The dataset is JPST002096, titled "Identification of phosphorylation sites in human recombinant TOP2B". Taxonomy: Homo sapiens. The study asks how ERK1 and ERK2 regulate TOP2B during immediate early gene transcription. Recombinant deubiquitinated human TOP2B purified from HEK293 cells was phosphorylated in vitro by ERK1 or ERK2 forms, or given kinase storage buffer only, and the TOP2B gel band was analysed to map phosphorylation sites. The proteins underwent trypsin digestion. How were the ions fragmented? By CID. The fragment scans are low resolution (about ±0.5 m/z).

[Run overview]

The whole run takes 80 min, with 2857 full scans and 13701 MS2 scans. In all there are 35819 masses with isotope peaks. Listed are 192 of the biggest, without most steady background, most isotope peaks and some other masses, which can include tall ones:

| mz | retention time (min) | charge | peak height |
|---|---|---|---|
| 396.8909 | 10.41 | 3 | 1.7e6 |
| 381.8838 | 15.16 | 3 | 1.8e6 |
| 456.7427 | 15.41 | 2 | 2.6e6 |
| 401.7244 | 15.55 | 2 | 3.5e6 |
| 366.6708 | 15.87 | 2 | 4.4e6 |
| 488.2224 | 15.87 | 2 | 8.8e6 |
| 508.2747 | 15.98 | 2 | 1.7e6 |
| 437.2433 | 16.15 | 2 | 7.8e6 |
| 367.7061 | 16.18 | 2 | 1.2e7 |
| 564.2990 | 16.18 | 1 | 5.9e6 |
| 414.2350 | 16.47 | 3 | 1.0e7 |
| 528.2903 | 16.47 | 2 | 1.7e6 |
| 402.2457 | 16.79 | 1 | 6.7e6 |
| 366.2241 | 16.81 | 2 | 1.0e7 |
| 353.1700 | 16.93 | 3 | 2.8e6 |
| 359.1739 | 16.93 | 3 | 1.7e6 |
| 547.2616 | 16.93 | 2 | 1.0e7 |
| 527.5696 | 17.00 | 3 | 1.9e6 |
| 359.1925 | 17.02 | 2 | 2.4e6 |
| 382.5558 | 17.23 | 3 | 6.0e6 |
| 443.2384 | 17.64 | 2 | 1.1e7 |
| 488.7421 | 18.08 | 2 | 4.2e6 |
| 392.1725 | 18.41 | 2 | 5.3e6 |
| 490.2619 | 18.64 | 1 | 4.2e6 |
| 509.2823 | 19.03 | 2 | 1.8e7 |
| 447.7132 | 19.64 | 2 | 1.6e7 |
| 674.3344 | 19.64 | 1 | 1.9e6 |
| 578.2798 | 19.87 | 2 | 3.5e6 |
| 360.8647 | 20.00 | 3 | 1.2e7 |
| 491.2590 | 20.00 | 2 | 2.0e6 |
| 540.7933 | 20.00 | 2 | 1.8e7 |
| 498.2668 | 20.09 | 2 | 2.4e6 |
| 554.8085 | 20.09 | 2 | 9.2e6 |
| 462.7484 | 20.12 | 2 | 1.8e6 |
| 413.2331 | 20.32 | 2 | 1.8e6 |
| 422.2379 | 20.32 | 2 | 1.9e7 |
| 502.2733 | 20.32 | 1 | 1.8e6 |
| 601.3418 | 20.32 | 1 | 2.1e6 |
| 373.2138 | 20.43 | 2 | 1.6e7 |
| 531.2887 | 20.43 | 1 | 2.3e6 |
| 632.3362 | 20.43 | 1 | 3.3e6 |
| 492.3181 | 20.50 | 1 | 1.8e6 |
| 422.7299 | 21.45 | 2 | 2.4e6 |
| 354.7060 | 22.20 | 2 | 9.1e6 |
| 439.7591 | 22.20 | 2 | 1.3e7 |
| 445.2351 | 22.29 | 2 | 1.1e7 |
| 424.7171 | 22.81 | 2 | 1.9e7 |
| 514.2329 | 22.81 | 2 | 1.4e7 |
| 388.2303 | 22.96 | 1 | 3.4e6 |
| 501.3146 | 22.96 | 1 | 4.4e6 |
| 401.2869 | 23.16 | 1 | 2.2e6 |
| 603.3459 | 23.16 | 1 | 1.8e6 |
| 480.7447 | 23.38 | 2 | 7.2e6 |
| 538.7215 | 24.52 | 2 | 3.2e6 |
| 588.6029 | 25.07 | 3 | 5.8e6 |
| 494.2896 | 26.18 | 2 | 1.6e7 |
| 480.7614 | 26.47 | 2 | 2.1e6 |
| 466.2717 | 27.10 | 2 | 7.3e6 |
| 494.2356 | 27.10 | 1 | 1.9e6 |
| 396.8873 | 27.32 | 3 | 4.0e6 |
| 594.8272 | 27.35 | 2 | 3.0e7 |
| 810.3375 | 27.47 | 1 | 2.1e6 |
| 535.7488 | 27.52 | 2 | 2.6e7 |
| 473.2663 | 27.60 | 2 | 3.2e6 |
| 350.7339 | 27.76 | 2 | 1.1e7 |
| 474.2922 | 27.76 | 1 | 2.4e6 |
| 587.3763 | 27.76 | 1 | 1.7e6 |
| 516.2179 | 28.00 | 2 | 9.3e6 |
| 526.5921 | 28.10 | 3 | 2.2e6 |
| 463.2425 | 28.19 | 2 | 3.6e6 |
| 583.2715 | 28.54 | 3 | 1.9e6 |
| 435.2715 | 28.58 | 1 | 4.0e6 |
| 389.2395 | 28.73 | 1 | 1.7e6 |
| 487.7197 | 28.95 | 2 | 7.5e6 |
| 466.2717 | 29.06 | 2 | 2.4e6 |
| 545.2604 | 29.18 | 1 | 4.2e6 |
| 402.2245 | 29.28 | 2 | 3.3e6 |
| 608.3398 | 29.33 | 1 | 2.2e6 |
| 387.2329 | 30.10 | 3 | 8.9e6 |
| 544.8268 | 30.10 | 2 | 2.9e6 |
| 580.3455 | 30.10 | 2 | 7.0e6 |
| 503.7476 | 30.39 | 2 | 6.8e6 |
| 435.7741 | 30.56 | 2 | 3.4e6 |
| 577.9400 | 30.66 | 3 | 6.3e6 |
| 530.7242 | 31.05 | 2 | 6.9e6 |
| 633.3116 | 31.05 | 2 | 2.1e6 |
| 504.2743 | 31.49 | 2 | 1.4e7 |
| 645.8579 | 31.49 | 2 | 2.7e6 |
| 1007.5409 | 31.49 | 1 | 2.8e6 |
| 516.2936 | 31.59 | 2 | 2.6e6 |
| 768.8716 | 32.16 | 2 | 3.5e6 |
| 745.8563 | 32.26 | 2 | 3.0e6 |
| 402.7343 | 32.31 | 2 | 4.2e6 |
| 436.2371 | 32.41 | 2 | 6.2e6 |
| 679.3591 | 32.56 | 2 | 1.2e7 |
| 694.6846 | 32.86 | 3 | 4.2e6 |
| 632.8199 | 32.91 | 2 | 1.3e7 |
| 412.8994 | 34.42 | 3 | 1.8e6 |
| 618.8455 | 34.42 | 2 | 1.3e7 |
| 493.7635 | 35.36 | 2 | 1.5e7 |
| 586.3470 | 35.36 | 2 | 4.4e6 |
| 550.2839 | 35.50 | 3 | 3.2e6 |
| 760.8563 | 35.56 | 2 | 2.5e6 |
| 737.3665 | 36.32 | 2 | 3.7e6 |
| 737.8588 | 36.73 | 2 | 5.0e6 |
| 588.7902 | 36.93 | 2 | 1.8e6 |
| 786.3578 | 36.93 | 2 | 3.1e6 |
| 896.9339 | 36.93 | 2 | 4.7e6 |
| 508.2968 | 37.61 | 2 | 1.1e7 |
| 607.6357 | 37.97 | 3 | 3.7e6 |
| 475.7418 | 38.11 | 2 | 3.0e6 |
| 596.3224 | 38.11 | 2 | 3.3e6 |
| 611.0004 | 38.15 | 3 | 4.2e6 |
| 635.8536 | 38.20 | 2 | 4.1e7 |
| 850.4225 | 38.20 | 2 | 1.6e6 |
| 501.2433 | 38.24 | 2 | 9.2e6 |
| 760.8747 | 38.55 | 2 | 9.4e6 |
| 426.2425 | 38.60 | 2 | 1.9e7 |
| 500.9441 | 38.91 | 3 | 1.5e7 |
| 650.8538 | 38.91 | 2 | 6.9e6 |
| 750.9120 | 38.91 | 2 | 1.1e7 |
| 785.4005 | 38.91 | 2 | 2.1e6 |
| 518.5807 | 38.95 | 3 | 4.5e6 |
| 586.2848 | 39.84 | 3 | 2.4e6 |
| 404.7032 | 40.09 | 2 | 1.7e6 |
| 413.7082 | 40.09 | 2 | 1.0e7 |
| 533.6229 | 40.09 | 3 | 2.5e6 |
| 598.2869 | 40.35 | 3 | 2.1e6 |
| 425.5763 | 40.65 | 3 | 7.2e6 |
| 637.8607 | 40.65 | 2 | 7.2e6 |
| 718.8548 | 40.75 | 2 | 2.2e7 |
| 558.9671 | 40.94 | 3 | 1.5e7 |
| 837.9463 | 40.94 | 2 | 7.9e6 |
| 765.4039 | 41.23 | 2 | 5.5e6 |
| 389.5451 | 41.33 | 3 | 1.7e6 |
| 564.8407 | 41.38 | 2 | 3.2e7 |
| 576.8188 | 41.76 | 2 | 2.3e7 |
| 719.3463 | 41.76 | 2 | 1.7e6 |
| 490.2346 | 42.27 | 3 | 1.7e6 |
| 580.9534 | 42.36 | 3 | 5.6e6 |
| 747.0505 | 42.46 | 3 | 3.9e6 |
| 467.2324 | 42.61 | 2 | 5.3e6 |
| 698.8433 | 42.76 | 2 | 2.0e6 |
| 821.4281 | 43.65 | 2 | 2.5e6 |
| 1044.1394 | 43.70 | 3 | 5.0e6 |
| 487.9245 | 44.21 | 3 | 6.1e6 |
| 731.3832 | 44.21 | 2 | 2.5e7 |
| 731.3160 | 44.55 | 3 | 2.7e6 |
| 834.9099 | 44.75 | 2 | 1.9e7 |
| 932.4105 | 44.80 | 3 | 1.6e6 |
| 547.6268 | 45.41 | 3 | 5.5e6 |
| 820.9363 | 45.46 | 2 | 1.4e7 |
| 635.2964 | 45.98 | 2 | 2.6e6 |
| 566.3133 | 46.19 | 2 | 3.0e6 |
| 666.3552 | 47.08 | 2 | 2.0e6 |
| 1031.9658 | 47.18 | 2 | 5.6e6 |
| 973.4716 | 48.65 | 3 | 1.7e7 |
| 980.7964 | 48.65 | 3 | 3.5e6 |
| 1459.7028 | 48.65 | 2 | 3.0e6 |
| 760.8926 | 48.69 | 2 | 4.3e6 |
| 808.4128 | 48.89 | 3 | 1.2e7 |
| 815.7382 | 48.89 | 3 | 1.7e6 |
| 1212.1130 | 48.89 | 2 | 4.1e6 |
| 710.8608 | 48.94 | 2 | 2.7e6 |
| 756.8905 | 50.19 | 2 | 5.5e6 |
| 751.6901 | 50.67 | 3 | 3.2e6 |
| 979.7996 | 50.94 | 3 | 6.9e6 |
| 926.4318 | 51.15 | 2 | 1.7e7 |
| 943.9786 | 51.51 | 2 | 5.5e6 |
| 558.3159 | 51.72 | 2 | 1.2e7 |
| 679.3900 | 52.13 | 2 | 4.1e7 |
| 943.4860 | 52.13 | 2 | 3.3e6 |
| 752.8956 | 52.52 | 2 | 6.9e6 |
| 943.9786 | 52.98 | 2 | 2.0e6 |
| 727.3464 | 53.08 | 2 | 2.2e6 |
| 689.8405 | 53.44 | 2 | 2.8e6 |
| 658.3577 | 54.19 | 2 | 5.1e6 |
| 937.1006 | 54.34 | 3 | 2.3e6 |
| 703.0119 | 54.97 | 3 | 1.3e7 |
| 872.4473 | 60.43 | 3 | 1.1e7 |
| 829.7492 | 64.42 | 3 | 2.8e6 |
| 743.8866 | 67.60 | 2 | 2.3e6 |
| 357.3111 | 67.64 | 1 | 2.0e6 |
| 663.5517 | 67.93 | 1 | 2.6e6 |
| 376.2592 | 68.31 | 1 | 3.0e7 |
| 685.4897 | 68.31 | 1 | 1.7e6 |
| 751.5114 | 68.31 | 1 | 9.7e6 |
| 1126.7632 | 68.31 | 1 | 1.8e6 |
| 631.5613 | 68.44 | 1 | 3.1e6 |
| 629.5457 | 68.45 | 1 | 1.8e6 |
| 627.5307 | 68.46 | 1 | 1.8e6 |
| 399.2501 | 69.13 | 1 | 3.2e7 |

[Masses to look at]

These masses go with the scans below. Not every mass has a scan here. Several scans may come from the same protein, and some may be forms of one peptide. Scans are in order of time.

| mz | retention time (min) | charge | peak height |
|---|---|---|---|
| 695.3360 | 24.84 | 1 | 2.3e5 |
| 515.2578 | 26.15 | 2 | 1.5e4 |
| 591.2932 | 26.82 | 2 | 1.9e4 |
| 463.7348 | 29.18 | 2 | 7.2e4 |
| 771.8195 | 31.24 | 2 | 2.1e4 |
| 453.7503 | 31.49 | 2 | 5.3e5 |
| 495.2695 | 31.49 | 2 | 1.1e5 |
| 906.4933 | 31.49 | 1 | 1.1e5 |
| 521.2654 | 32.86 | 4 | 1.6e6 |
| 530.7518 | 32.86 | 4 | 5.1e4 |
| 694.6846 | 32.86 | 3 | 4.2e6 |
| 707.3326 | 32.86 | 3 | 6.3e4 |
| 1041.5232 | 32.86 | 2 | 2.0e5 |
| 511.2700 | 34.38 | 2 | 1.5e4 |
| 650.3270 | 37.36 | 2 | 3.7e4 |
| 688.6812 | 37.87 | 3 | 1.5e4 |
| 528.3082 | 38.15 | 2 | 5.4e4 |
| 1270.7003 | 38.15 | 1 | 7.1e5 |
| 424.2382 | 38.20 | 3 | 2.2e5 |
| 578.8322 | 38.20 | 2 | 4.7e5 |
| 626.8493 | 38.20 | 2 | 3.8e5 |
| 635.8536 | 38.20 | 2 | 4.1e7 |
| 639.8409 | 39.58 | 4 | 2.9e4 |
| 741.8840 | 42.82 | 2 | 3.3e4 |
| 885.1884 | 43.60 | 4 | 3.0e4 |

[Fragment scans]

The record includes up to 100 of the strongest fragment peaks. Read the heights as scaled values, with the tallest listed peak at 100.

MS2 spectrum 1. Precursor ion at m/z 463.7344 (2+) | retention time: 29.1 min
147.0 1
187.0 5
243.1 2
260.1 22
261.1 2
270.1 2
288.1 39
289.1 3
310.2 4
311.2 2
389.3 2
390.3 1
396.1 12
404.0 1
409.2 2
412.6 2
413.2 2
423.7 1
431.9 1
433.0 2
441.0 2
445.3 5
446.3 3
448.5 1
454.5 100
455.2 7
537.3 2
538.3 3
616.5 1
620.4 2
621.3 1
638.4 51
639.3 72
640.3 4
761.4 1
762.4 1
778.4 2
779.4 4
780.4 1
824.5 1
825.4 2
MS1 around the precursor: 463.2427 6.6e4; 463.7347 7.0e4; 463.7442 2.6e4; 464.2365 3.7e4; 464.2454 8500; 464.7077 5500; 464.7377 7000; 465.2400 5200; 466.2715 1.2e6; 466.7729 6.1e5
Sequence: TWTQVYK selected as M+1
Reliability: 70%
Alternatives: TWTQ[Deamidated]VYK (20%)
A deamidated peptide is hard to tell from a heavier isotope of the unmodified one.
Protein: DNA topoisomerase 2-beta (TOP2B, Q02880)
Identified fragments for the leading candidate: 310.2: y2 | 638.4: y5 | 288.1: b2 | 389.3: b3 | 779.4: b6 | 260.1: a2 | 454.5: prec-H2O^2+ | 780.4: b6 M+1

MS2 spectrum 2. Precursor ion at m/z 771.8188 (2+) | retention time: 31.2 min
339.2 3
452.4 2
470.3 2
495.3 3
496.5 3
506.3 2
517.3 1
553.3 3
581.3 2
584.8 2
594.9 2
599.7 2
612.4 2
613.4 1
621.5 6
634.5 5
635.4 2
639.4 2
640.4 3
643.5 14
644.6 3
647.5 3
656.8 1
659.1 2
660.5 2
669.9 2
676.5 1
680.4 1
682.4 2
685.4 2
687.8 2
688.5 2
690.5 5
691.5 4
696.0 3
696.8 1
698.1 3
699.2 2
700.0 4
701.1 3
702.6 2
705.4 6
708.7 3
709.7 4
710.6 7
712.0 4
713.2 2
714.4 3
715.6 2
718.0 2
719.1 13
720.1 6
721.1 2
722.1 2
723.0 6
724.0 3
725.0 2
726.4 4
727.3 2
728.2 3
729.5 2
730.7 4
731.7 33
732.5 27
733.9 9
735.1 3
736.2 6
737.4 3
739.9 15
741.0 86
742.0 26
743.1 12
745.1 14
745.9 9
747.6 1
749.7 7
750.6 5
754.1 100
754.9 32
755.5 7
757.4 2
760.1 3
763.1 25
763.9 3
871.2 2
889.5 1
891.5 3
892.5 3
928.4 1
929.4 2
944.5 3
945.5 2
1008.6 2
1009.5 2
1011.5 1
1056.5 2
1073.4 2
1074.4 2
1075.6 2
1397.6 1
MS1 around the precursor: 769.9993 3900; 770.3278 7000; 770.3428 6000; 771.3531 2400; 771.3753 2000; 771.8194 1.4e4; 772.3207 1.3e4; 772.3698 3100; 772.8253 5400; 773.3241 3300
Sequence: EQVLEPM[Oxidation]LNGTDK with an iron(III) ion in place of three protons (+52.911 Da); the site is not settled
Reliability: 90%
Alternatives: none
Protein: DNA topoisomerase 2-beta (TOP2B, Q02880)
Identified fragments: 891.5: y8 | 1073.4: y9 | 643.5: y11^2+ | 339.2: b3-H2O | 452.4: b4-H2O | 763.1: prec-H2O^2+ | 1074.4: y9 M+1

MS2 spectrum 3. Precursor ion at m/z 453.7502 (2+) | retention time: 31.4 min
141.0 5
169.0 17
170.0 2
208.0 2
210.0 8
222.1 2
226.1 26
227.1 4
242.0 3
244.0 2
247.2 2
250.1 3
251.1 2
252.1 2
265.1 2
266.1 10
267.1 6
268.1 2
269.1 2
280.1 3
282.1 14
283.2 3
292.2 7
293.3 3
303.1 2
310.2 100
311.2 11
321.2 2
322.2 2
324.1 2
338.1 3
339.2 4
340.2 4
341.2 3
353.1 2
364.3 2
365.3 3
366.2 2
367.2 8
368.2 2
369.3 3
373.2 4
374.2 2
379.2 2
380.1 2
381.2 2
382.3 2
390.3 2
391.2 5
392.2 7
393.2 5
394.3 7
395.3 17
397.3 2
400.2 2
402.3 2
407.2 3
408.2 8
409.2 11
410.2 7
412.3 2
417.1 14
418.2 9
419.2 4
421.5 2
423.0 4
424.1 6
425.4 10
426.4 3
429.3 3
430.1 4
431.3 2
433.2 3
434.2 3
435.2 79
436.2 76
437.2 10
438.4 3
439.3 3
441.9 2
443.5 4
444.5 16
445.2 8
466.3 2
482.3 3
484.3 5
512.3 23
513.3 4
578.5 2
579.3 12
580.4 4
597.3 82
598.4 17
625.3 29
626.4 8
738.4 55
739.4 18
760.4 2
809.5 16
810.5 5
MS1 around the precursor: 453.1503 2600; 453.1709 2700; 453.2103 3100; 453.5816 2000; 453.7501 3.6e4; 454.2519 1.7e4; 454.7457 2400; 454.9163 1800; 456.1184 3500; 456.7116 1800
Sequence: PALISDYK
Reliability: 99%
Alternatives: none
Protein: DNA topoisomerase 2-beta (TOP2B, Q02880)
Identified fragments: 310.2: y2 | 425.4: y3 | 512.3: y4 | 625.3: y5 | 738.4: y6 | 809.5: y7 | 169.0: b2 | 282.1: b3 | 395.3: b4 | 482.3: b5 | 597.3: b6 | 760.4: b7 | 407.2: y3-H2O | 408.2: y3-NH3 | 579.3: b6-H2O | 141.0: a2 | 367.2: a4 | 426.4: y3 M+1 | 513.3: y4 M+1 | 580.4: b6-H2O M+1 | 598.4: b6 M+1 | 626.4: y5 M+1 | 739.4: y6 M+1 | 810.5: y7 M+1

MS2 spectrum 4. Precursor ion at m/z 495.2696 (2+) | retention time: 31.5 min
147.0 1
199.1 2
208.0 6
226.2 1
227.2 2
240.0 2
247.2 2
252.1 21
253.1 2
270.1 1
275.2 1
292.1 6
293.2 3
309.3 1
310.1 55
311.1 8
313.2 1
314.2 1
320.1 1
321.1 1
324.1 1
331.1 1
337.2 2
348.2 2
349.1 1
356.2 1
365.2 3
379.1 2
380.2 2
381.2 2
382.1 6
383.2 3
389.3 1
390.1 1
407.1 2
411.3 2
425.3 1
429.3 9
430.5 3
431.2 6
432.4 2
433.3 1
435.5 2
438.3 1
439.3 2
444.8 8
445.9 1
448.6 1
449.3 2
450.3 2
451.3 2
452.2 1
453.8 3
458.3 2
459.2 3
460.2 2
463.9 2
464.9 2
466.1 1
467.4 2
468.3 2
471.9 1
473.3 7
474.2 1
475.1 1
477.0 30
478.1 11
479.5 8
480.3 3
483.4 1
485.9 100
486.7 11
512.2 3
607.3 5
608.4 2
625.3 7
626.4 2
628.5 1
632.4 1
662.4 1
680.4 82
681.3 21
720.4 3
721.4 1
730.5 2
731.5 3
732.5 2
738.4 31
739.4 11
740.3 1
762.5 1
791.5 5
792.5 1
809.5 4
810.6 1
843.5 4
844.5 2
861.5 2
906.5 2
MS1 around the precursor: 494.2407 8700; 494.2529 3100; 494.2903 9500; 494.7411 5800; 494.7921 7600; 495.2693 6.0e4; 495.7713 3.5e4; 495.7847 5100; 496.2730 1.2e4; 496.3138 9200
Relative to scan 3, the neutral mass is about 83.04 Da heavier. The two peak together, so the shorter may have broken off the longer in the ion source. Shared peaks include that scan's y2, y4, y5, y6 and y7. Shifted by that mass: that scan's b2 to 252.1 (b3 here), b3 to 365.2 (b4 here), b6 to 680.4 (b7 here), b7 to 843.5 (b8 here).
Sequence: T[Dehydrated]PALISDYK
Reliability: 85%
Alternatives: anything else (15%)
Protein: DNA topoisomerase 2-beta (TOP2B, Q02880)
Identified fragments: 310.1: y2 | 512.2: y4 | 625.3: y5 | 738.4: y6 | 809.5: y7 | 453.8: y8^2+ | 252.1: b3 | 365.2: b4 | 680.4: b7 | 843.5: b8 | 292.1: y2-H2O | 607.3: y5-H2O | 720.4: y6-H2O | 791.5: y7-H2O | 337.2: a4 | 485.9: prec-H2O^2+ | 608.4: y5-H2O M+1 | 626.4: y5 M+1 | 681.3: b7 M+1 | 721.4: y6-H2O M+1 | 739.4: y6 M+1 | 792.5: y7-H2O M+1 | 810.6: y7 M+1 | 844.5: b8 M+1

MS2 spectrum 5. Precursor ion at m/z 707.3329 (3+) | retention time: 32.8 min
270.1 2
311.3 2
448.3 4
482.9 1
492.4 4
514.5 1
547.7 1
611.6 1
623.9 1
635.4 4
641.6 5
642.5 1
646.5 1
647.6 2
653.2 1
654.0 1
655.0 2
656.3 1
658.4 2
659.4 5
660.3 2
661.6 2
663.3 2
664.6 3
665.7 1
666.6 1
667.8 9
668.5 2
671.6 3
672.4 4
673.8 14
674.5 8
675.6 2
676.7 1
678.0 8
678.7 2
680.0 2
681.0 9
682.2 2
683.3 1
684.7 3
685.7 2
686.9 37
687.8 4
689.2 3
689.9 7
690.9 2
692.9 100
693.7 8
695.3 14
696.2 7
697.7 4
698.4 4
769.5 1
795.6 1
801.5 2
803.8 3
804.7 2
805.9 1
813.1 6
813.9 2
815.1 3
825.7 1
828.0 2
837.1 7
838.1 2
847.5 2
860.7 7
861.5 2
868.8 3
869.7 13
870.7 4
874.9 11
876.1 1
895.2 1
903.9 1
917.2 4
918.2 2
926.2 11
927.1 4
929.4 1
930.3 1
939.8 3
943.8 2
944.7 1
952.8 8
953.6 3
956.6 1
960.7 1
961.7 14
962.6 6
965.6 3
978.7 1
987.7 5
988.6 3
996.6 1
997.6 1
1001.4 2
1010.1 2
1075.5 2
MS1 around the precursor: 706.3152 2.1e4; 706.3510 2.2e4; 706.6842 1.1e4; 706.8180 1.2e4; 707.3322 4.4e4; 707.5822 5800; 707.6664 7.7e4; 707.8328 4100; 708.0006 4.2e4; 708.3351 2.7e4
Sequence: TPALISDYKEYHTDTTVK with a calcium ion in place of two protons (+37.947 Da) (unlocalised)
Reliability: 90%
Alternatives: none
Protein: DNA topoisomerase 2-beta (TOP2B, Q02880)
Identified fragments: 448.3: y4 | 692.9: y11^2+ | 869.7: y14^2+ | 926.2: y15^2+ | 961.7: y16^2+ | 1010.1: y17^2+ | 673.8: y17^3+ | 837.1: b14^2+ | 667.8: y17-H2O^3+

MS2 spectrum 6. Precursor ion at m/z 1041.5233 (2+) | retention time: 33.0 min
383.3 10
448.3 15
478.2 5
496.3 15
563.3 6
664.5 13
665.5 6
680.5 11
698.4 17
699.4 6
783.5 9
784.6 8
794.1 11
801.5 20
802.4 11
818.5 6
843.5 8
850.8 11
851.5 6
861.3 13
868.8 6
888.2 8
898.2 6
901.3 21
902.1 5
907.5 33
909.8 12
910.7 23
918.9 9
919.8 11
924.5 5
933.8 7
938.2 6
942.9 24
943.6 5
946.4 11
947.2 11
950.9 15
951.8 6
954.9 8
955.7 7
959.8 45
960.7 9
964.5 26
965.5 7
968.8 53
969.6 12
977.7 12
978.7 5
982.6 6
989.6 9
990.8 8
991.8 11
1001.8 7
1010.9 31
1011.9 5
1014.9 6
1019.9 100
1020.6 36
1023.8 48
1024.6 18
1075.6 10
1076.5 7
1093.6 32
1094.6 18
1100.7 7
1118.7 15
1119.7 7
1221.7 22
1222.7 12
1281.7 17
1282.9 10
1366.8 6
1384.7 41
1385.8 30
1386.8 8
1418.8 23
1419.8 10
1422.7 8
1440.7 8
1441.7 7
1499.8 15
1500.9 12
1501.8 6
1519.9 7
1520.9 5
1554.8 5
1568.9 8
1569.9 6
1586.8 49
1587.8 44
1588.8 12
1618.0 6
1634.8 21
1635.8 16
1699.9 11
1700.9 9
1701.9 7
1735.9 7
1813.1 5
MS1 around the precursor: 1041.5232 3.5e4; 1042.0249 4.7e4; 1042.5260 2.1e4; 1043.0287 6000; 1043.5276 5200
Sequence: TPALISDYKEYHTDTTVK
Reliability: 99%
Alternatives: none
Protein: DNA topoisomerase 2-beta (TOP2B, Q02880)
Identified fragments: 448.3: y4 | 563.3: y5 | 664.5: y6 | 801.5: y7 | 964.5: y8 | 1093.6: y9 | 1221.7: y10 | 1384.7: y11 | 1499.8: y12 | 1586.8: y13 | 794.1: y13^2+ | 1699.9: y14 | 383.3: b4 | 496.3: b5 | 698.4: b7 | 989.6: b9 | 1118.7: b10 | 1281.7: b11 | 1418.8: b12 | 1519.9: b13 | 1634.8: b14 | 1735.9: b15 | 968.8: b17^2+ | 783.5: y7-H2O | 1075.6: y9-H2O | 1366.8: y11-H2O | 1568.9: y13-H2O | 478.2: b5-H2O | 680.5: b7-H2O | 843.5: b8-H2O | 1100.7: b10-H2O | 665.5: y6 M+1 | 699.4: b7 M+1 | 802.4: y7 M+1 | 965.5: y8 M+1 | 1094.6: y9 M+1 | 1119.7: b10 M+1 | 1222.7: y10 M+1 | 1282.9: b11 M+1 | 1385.8: y11 M+1 | 1419.8: b12 M+1 | 1500.9: y12 M+1 | 1520.9: b13 M+1 | 1569.9: y13-H2O M+1 | 1587.8: y13 M+1 | 1635.8: b14 M+1 | 1700.9: y14 M+1

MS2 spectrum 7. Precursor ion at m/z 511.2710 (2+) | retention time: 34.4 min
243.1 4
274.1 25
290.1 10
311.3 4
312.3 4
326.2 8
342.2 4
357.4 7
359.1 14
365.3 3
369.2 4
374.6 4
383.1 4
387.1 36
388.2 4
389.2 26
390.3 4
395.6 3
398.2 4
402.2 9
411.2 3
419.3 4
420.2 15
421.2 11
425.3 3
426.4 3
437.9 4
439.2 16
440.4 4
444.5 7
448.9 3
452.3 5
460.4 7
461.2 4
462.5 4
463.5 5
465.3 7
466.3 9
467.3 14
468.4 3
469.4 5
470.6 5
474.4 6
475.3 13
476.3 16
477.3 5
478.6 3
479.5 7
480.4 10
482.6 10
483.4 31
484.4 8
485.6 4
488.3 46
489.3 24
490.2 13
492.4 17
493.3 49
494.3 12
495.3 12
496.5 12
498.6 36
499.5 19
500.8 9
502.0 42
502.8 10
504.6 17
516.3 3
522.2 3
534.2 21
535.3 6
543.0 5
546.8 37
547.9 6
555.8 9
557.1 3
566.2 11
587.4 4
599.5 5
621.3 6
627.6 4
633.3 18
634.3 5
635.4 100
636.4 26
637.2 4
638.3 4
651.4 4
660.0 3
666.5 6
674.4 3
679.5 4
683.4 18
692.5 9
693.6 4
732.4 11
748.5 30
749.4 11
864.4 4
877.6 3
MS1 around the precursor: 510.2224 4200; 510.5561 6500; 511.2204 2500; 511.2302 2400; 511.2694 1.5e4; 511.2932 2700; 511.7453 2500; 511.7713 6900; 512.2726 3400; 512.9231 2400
Sequence: SGEIFVVDR
Reliability: 99%
Alternatives: none
Protein: DNA topoisomerase 2-beta (TOP2B, Q02880)
Identified fragments: 290.1: y2 | 389.2: y3 | 488.3: y4 | 635.4: y5 | 748.5: y6 | 877.6: y7 | 439.2: y7^2+ | 274.1: b3 | 387.1: b4 | 534.2: b5 | 633.3: b6 | 732.4: b7 | 369.2: b4-H2O | 516.3: b5-H2O | 502.0: prec-H2O^2+ | 388.2: b4 M+1 | 390.3: y3 M+1 | 535.3: b5 M+1 | 634.3: b6 M+1 | 636.4: y5 M+1 | 749.4: y6 M+1

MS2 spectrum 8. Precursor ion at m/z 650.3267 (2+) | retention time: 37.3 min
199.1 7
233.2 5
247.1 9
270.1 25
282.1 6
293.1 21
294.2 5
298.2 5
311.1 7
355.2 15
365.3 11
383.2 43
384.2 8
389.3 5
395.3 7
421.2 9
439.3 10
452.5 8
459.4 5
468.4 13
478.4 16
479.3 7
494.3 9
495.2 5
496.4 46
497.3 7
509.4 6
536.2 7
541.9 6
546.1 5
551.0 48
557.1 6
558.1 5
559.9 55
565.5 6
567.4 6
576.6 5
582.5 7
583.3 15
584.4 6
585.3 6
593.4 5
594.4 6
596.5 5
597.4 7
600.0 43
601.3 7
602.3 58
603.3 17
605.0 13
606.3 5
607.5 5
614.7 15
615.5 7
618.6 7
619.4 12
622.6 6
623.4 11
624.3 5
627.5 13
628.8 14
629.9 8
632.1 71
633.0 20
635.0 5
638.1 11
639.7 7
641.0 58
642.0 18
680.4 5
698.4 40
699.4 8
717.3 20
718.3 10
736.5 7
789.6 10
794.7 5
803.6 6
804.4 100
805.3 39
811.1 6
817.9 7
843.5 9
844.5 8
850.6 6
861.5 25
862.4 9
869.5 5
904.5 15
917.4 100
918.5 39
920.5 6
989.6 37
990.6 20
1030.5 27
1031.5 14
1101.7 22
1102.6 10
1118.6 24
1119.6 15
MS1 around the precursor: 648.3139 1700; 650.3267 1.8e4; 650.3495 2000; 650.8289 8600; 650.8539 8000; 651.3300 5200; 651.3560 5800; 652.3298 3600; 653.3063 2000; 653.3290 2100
Against scan 6, the neutral mass is about 782.39 Da lighter. Shared peaks include that scan's b4, b5, b7, b9 and b10. Moved by the same mass: scan 6's y9 to 311.1 (y2 here), y10 to 439.3 (y3 here), y11 to 602.3 (y4 here), y12 to 717.3 (y5 here), y13 to 804.4 (y6 here).
Sequence: TPALISDYKEY
Reliability: 99%
Alternatives: none
Protein: DNA topoisomerase 2-beta (TOP2B, Q02880)
Identified fragments: 311.1: y2 | 439.3: y3 | 602.3: y4 | 717.3: y5 | 804.4: y6 | 917.4: y7 | 1030.5: y8 | 1101.7: y9 | 600.0: y10^2+ | 199.1: b2 | 270.1: b3 | 383.2: b4 | 496.4: b5 | 583.3: b6 | 698.4: b7 | 861.5: b8 | 989.6: b9 | 1118.6: b10 | 559.9: b10^2+ | 421.2: y3-H2O | 585.3: y4-NH3 | 365.3: b4-H2O | 478.4: b5-H2O | 680.4: b7-H2O | 843.5: b8-H2O | 355.2: a4 | 468.4: a5 | 641.0: prec-H2O^2+ | 384.2: b4 M+1 | 479.3: b5-H2O M+1 | 497.3: b5 M+1 | 584.4: b6 M+1 | 603.3: y4 M+1 | 718.3: y5 M+1 | 805.3: y6 M+1 | 862.4: b8 M+1 | 918.5: y7 M+1 | 990.6: b9 M+1 | 1031.5: y8 M+1 | 1102.6: y9 M+1 | 1119.6: b10 M+1

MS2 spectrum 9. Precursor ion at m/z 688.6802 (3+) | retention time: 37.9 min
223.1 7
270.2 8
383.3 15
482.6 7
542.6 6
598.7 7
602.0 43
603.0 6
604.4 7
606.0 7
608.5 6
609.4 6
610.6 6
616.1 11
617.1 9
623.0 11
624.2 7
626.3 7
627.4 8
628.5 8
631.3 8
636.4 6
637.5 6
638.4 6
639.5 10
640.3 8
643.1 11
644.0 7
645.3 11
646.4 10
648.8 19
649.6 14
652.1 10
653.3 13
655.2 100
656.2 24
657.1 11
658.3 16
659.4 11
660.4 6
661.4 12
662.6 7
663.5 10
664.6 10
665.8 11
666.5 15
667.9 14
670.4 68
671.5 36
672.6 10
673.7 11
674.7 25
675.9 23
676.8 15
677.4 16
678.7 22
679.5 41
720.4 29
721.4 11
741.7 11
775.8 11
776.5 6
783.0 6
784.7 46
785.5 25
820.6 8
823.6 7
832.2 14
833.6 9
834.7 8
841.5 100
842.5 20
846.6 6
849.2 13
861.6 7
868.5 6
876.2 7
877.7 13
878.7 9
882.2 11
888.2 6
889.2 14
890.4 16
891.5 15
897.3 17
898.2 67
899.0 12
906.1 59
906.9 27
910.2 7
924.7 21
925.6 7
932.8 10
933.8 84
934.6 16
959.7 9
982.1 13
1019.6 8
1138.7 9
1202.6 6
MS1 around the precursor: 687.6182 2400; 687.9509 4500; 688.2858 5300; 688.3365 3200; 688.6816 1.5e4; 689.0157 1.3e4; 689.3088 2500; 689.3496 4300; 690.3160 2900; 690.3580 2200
Sequence: no peptide assigned

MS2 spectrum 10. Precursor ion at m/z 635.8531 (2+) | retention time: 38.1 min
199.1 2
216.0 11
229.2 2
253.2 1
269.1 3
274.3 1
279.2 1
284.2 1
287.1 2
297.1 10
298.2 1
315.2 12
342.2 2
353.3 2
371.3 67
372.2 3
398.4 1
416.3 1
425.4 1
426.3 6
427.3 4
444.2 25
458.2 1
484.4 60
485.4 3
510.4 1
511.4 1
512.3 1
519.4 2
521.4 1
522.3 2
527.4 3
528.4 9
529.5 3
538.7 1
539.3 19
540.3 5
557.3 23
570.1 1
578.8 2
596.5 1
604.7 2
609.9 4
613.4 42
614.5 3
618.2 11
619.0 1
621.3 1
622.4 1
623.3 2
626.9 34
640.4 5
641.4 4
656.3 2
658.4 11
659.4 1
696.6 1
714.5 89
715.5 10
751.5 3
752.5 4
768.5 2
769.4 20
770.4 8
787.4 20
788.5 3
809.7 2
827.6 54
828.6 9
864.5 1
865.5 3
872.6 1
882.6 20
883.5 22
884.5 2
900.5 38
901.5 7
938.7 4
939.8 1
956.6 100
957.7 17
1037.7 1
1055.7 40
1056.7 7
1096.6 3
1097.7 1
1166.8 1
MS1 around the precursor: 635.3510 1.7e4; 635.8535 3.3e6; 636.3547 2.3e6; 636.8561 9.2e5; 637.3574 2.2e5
Sequence: NTVEITELPVR
Reliability: 99%
Alternatives: none
Protein: DNA topoisomerase 2-beta (TOP2B, Q02880)
Identified fragments: 371.3: y3 | 484.4: y4 | 613.4: y5 | 714.5: y6 | 827.6: y7 | 956.6: y8 | 1055.7: y9 | 528.4: y9^2+ | 216.0: b2 | 315.2: b3 | 444.2: b4 | 557.3: b5 | 658.4: b6 | 787.4: b7 | 900.5: b8 | 1096.6: b10 | 938.7: y8-H2O | 297.1: b3-H2O | 426.3: b4-H2O | 539.3: b5-H2O | 640.4: b6-H2O | 769.4: b7-H2O | 882.6: b8-H2O | 883.5: b8-NH3 | 287.1: a3 | 626.9: prec-H2O^2+ | 372.2: y3 M+1 | 485.4: y4 M+1 | 614.5: y5 M+1 | 659.4: b6 M+1 | 715.5: y6 M+1 | 788.5: b7 M+1 | 828.6: y7 M+1 | 884.5: b8-NH3 M+1 | 901.5: b8 M+1 | 939.8: y8-H2O M+1 | 957.7: y8 M+1 | 1056.7: y9 M+1 | 1097.7: b10 M+1

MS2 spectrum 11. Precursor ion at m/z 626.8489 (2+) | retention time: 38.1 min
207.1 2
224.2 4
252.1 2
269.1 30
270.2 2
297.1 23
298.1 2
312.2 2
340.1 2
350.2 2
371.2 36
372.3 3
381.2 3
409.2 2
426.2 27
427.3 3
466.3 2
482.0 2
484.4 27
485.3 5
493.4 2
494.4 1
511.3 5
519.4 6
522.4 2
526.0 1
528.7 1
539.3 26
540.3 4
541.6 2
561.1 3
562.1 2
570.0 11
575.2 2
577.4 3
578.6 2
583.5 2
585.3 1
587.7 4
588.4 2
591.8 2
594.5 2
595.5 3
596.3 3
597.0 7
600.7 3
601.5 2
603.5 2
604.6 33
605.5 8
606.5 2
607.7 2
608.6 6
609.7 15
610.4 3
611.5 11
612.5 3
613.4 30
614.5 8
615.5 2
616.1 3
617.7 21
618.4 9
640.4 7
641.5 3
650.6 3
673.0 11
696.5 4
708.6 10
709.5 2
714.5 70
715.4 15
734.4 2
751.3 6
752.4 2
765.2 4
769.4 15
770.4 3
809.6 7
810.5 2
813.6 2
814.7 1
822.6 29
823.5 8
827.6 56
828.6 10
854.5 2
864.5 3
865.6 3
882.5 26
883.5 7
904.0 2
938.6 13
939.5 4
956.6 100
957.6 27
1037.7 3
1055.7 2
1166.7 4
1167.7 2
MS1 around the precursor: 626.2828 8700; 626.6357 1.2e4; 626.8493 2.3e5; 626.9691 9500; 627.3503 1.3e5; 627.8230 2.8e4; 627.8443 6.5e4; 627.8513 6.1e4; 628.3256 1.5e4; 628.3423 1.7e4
Compared with scan 10, the neutral mass is about 18.01 Da lighter. The peaks in common include scan 10's y3, y4, y5, y6, y7, y8 and y9. Shifted by that mass: that scan's b3 to 297.1, b4 to 426.2, b5 to 539.3, b6 to 640.4, b7 to 769.4.
Sequence: NT[Dehydrated]VEITELPVR
Reliability: 70%
Alternatives: NTVE[Dehydrated]ITELPVR (15%); anything else (15%)
Same sequence; the site is what is uncertain.
Protein: DNA topoisomerase 2-beta (TOP2B, Q02880)
Identified fragments for the leading candidate: 371.2: y3 | 484.4: y4 | 613.4: y5 | 714.5: y6 | 827.6: y7 | 956.6: y8 | 1055.7: y9 | 570.0: y10^2+ | 297.1: b3 | 426.2: b4 | 539.3: b5 | 640.4: b6 | 769.4: b7 | 882.5: b8 | 596.3: y5-NH3 | 809.6: y7-H2O | 938.6: y8-H2O | 1037.7: y9-H2O | 409.2: b4-NH3 | 751.3: b7-H2O | 864.5: b8-H2O | 269.1: a3 | 511.3: a5 | 617.7: prec-H2O^2+ | 372.3: y3 M+1 | 427.3: b4 M+1 | 485.3: y4 M+1 | 540.3: b5 M+1 | 614.5: y5 M+1 | 641.5: b6 M+1 | 715.4: y6 M+1 | 770.4: b7 M+1 | 828.6: y7 M+1 | 883.5: b8 M+1 | 957.6: y8 M+1

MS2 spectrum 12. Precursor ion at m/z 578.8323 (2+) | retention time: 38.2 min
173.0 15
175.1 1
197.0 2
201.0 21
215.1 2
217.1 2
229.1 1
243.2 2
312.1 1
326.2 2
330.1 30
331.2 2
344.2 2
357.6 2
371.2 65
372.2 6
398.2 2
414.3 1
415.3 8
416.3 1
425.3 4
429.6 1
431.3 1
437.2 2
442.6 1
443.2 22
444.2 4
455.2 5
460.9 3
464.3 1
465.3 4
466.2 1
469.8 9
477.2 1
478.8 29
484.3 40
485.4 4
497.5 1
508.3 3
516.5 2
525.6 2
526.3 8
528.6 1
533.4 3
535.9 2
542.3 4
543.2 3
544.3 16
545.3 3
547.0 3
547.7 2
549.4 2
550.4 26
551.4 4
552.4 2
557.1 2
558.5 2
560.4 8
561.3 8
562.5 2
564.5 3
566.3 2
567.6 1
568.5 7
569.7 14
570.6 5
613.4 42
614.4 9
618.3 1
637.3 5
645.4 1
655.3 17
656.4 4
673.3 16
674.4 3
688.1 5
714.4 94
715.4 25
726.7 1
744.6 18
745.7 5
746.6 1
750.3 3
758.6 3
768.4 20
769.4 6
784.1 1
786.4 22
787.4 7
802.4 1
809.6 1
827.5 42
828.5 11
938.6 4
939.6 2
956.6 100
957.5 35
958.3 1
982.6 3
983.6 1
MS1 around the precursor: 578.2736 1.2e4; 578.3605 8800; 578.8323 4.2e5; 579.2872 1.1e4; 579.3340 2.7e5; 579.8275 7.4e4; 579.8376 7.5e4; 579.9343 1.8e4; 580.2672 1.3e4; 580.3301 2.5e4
Compared with scan 10, the neutral mass is about 114.04 Da lighter. The two peak together, so the shorter may have broken off the longer in the ion source. The peaks in common include scan 10's y3, y4, y5, y6, y7 and y8. Shifted by that mass: that scan's b3 to 201.0 (b2 here), b4 to 330.1 (b3 here), b5 to 443.2 (b4 here), b6 to 544.3 (b5 here), b7 to 673.3 (b6 here).
Sequence: TVEITELPVR
Reliability: 99%
Alternatives: none
Protein: DNA topoisomerase 2-beta (TOP2B, Q02880)
Identified fragments: 371.2: y3 | 484.3: y4 | 613.4: y5 | 714.4: y6 | 827.5: y7 | 956.6: y8 | 478.8: y8^2+ | 201.0: b2 | 330.1: b3 | 443.2: b4 | 544.3: b5 | 673.3: b6 | 786.4: b7 | 982.6: b9 | 938.6: y8-H2O | 469.8: y8-H2O^2+ | 425.3: b4-H2O | 526.3: b5-H2O | 655.3: b6-H2O | 768.4: b7-H2O | 173.0: a2 | 415.3: a4 | 569.7: prec-H2O^2+ | 372.2: y3 M+1 | 444.2: b4 M+1 | 485.4: y4 M+1 | 545.3: b5 M+1 | 614.4: y5 M+1 | 656.4: b6-H2O M+1 | 674.4: b6 M+1 | 715.4: y6 M+1 | 769.4: b7-H2O M+1 | 787.4: b7 M+1 | 828.5: y7 M+1 | 939.6: y8-H2O M+1 | 957.5: y8 M+1 | 983.6: b9 M+1

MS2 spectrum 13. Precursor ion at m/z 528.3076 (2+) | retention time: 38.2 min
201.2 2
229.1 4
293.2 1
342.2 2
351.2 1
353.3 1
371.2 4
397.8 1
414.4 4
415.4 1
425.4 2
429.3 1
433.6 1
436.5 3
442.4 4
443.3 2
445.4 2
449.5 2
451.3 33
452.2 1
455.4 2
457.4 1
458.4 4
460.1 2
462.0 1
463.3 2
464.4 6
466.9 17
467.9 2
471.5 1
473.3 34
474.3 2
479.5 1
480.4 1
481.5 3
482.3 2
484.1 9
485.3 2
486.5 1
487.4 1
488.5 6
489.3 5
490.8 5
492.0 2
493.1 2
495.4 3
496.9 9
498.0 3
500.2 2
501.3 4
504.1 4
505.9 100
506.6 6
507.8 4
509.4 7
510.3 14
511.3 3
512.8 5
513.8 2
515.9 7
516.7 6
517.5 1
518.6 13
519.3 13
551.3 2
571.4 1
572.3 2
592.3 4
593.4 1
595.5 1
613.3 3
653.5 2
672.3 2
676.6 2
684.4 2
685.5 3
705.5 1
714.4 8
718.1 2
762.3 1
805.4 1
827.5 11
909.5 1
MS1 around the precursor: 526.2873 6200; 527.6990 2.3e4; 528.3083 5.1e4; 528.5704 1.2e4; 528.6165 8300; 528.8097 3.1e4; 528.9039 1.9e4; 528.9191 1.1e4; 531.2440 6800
Relative to scan 12, the neutral mass is about 101.05 Da lighter. The peaks in common include scan 12's y3, y5, y6 and y7. Shifted by that mass: scan 12's b3 to 229.1 (b2 here), b6 to 572.3 (b5 here), b7 to 685.5 (b6 here).
Sequence: VEITELPVR
Reliability: 65%
Alternatives: anything else (35%)
Protein: DNA topoisomerase 2-beta (TOP2B, Q02880), if the peptide is right
Identified fragments: 371.2: y3 | 613.3: y5 | 714.4: y6 | 827.5: y7 | 414.4: y7^2+ | 229.1: b2 | 572.3: b5 | 685.5: b6 | 519.3: prec-H2O^2+

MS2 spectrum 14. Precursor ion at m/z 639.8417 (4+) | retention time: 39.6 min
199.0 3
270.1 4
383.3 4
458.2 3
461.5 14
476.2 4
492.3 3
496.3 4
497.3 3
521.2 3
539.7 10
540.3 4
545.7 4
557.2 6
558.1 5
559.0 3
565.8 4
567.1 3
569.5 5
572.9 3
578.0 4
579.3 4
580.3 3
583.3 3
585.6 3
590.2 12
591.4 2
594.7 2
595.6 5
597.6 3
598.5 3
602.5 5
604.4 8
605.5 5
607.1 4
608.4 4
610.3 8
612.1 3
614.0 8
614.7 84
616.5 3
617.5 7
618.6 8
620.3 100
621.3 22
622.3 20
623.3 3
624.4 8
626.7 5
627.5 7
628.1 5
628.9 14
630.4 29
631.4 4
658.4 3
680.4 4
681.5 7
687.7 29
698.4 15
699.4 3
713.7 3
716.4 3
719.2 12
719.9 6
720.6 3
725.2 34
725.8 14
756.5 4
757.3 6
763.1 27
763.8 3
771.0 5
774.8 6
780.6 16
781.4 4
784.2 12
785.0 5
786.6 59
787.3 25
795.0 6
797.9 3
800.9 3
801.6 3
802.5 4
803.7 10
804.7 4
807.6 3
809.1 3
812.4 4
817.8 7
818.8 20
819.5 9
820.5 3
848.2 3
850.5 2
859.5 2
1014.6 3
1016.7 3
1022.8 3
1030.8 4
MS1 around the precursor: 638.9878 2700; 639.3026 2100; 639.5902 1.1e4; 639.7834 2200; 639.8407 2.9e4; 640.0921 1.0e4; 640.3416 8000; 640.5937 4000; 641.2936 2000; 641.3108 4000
Sequence: TPALISDYKEYHTDTTVKFVVK selected as M+1
Reliability: 99%
Alternatives: none
Protein: DNA topoisomerase 2-beta (TOP2B, Q02880)
Identified fragments: 492.3: y4 | 620.3: y5 | 461.5: y8^2+ | 784.2: y13^2+ | 687.7: y17^3+ | 725.2: y18^3+ | 786.6: y20^3+ | 818.8: y21^3+ | 199.0: b2 | 270.1: b3 | 496.3: b5 | 583.3: b6 | 698.4: b7 | 803.7: b21^3+ | 628.9: y11-H2O^2+ | 719.2: y6 or y12^2+ | 621.3: y5 M+1 | 699.4: b7 M+1

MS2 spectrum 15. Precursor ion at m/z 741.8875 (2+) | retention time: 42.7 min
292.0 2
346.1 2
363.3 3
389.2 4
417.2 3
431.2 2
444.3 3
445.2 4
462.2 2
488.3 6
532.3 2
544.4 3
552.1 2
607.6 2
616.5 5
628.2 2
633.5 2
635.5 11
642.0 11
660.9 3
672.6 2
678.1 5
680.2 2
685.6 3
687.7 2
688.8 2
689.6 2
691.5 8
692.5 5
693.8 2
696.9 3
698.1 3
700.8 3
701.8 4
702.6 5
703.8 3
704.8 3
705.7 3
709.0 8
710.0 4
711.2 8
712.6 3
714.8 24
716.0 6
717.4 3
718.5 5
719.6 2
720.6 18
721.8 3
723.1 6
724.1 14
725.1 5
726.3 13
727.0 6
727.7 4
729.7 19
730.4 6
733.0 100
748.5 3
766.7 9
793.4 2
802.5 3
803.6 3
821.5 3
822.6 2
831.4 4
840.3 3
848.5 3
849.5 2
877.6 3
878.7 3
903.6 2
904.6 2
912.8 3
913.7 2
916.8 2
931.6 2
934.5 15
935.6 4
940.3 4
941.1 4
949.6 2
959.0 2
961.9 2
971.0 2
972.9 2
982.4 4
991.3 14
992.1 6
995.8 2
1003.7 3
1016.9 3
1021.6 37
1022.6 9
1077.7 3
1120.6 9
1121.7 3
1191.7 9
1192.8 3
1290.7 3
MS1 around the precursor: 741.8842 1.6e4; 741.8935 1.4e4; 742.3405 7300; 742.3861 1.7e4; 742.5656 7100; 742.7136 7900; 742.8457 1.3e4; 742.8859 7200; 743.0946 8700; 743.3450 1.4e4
Compared with scan 7, this peptide measures about 461.23 Da heavier. Recurring here: scan 7's y3, y4, y5 and y6. Moved by the same mass: scan 7's b4 to 848.5 (b8 here).
Sequence: QYAVSGEIFVVDR
Reliability: 99%
Alternatives: none
Protein: DNA topoisomerase 2-beta (TOP2B, Q02880)
Identified fragments: 389.2: y3 | 488.3: y4 | 635.5: y5 | 748.5: y6 | 934.5: y8 | 1021.6: y9 | 1120.6: y10 | 1191.7: y11 | 363.3: b3 | 462.2: b4 | 848.5: b8 | 346.1: b3-NH3 | 444.3: b4-H2O | 445.2: b4-NH3 | 532.3: b5-NH3 | 717.4: b7-H2O | 831.4: b8-NH3 | 1077.7: b10-NH3 | 1290.7: b12-H2O | 733.0: prec-H2O^2+ | 849.5: b8 M+1 | 935.6: y8 M+1 | 1022.6: y9 M+1 | 1121.7: y10 M+1 | 1192.8: y11 M+1

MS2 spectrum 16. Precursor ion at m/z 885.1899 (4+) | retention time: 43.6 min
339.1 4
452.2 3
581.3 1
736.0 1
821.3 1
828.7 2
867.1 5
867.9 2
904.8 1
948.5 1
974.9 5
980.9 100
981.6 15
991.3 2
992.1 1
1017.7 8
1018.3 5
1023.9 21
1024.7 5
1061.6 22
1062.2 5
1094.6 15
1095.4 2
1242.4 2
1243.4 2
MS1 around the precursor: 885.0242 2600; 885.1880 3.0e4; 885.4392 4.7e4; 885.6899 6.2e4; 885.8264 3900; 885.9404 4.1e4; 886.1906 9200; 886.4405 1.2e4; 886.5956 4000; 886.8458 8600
Sequence: EQVLEPMLN[Deamidated]GTDKTPALISDYKEYHTDTTVK
Reliability: 40%
Alternatives: EQVLEPMLNGTDKTPALISDYKEYHTDTTVK selected as M+1 (5%); anything else (55%)
A deamidated peptide is hard to tell from a heavier isotope of the unmodified one.
Protein: DNA topoisomerase 2-beta (TOP2B, Q02880), if the peptide is right
Identified fragments for the leading candidate: 867.1: y23^3+ | 980.9: y26^3+ | 1023.9: y27^3+ | 1061.6: y28^3+ | 339.1: b3-H2O | 452.2: b4-H2O | 1094.6: b10-H2O or y29^3+

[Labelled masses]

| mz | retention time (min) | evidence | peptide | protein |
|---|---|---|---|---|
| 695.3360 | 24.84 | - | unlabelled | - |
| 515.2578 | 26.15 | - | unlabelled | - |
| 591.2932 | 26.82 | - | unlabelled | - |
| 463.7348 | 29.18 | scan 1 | TWTQVYK selected as M+1 (uncertain) | TOP2B |
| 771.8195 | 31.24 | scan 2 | EQVLEPM[Oxidation]LNGTDK, carrying an iron(III) ion in place of three protons (+52.911 Da) at an undetermined site | TOP2B |
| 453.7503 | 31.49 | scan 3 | PALISDYK | TOP2B |
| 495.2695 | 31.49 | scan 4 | T[Dehydrated]PALISDYK | TOP2B |
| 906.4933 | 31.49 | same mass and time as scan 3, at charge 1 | PALISDYK | TOP2B |
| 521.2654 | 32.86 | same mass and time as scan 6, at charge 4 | TPALISDYKEYHTDTTVK | TOP2B |
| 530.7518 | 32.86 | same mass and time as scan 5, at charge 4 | TPALISDYKEYHTDTTVK with a calcium ion in place of two protons (+37.947 Da) (unlocalised) | TOP2B |
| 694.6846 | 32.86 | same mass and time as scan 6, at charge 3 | TPALISDYKEYHTDTTVK | TOP2B |
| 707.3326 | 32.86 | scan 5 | TPALISDYKEYHTDTTVK with a calcium ion in place of two protons (+37.947 Da); the site is not settled | TOP2B |
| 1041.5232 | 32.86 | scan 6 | TPALISDYKEYHTDTTVK | TOP2B |
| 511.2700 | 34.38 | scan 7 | SGEIFVVDR | TOP2B |
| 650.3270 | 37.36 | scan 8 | TPALISDYKEY | TOP2B |
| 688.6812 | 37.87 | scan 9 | unlabelled | - |
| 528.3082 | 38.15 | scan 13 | VEITELPVR (uncertain) | TOP2B, if the peptide is right |
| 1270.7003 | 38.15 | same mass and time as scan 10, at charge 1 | NTVEITELPVR | TOP2B |
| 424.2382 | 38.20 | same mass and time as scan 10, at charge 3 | NTVEITELPVR | TOP2B |
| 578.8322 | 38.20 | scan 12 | TVEITELPVR | TOP2B |
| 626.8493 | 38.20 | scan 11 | NT[Dehydrated]VEITELPVR (site uncertain) | TOP2B |
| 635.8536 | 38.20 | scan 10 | NTVEITELPVR | TOP2B |
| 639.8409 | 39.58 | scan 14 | TPALISDYKEYHTDTTVKFVVK selected as M+1 | TOP2B |
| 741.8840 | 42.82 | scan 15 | QYAVSGEIFVVDR | TOP2B |
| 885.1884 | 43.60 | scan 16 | EQVLEPMLN[Deamidated]GTDKTPALISDYKEYHTDTTVK (only a guess) | TOP2B, if the peptide is right |

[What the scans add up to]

- Scans 1, 2, 3, 4, 5, 6, 7, 8, 10, 11, 12, 14 and 15: 11 peptides of DNA topoisomerase 2-beta (TOP2B, Q02880). These scans cover residues 927-992 of its 1626 residues. Scans 13 and 16 may belong here too.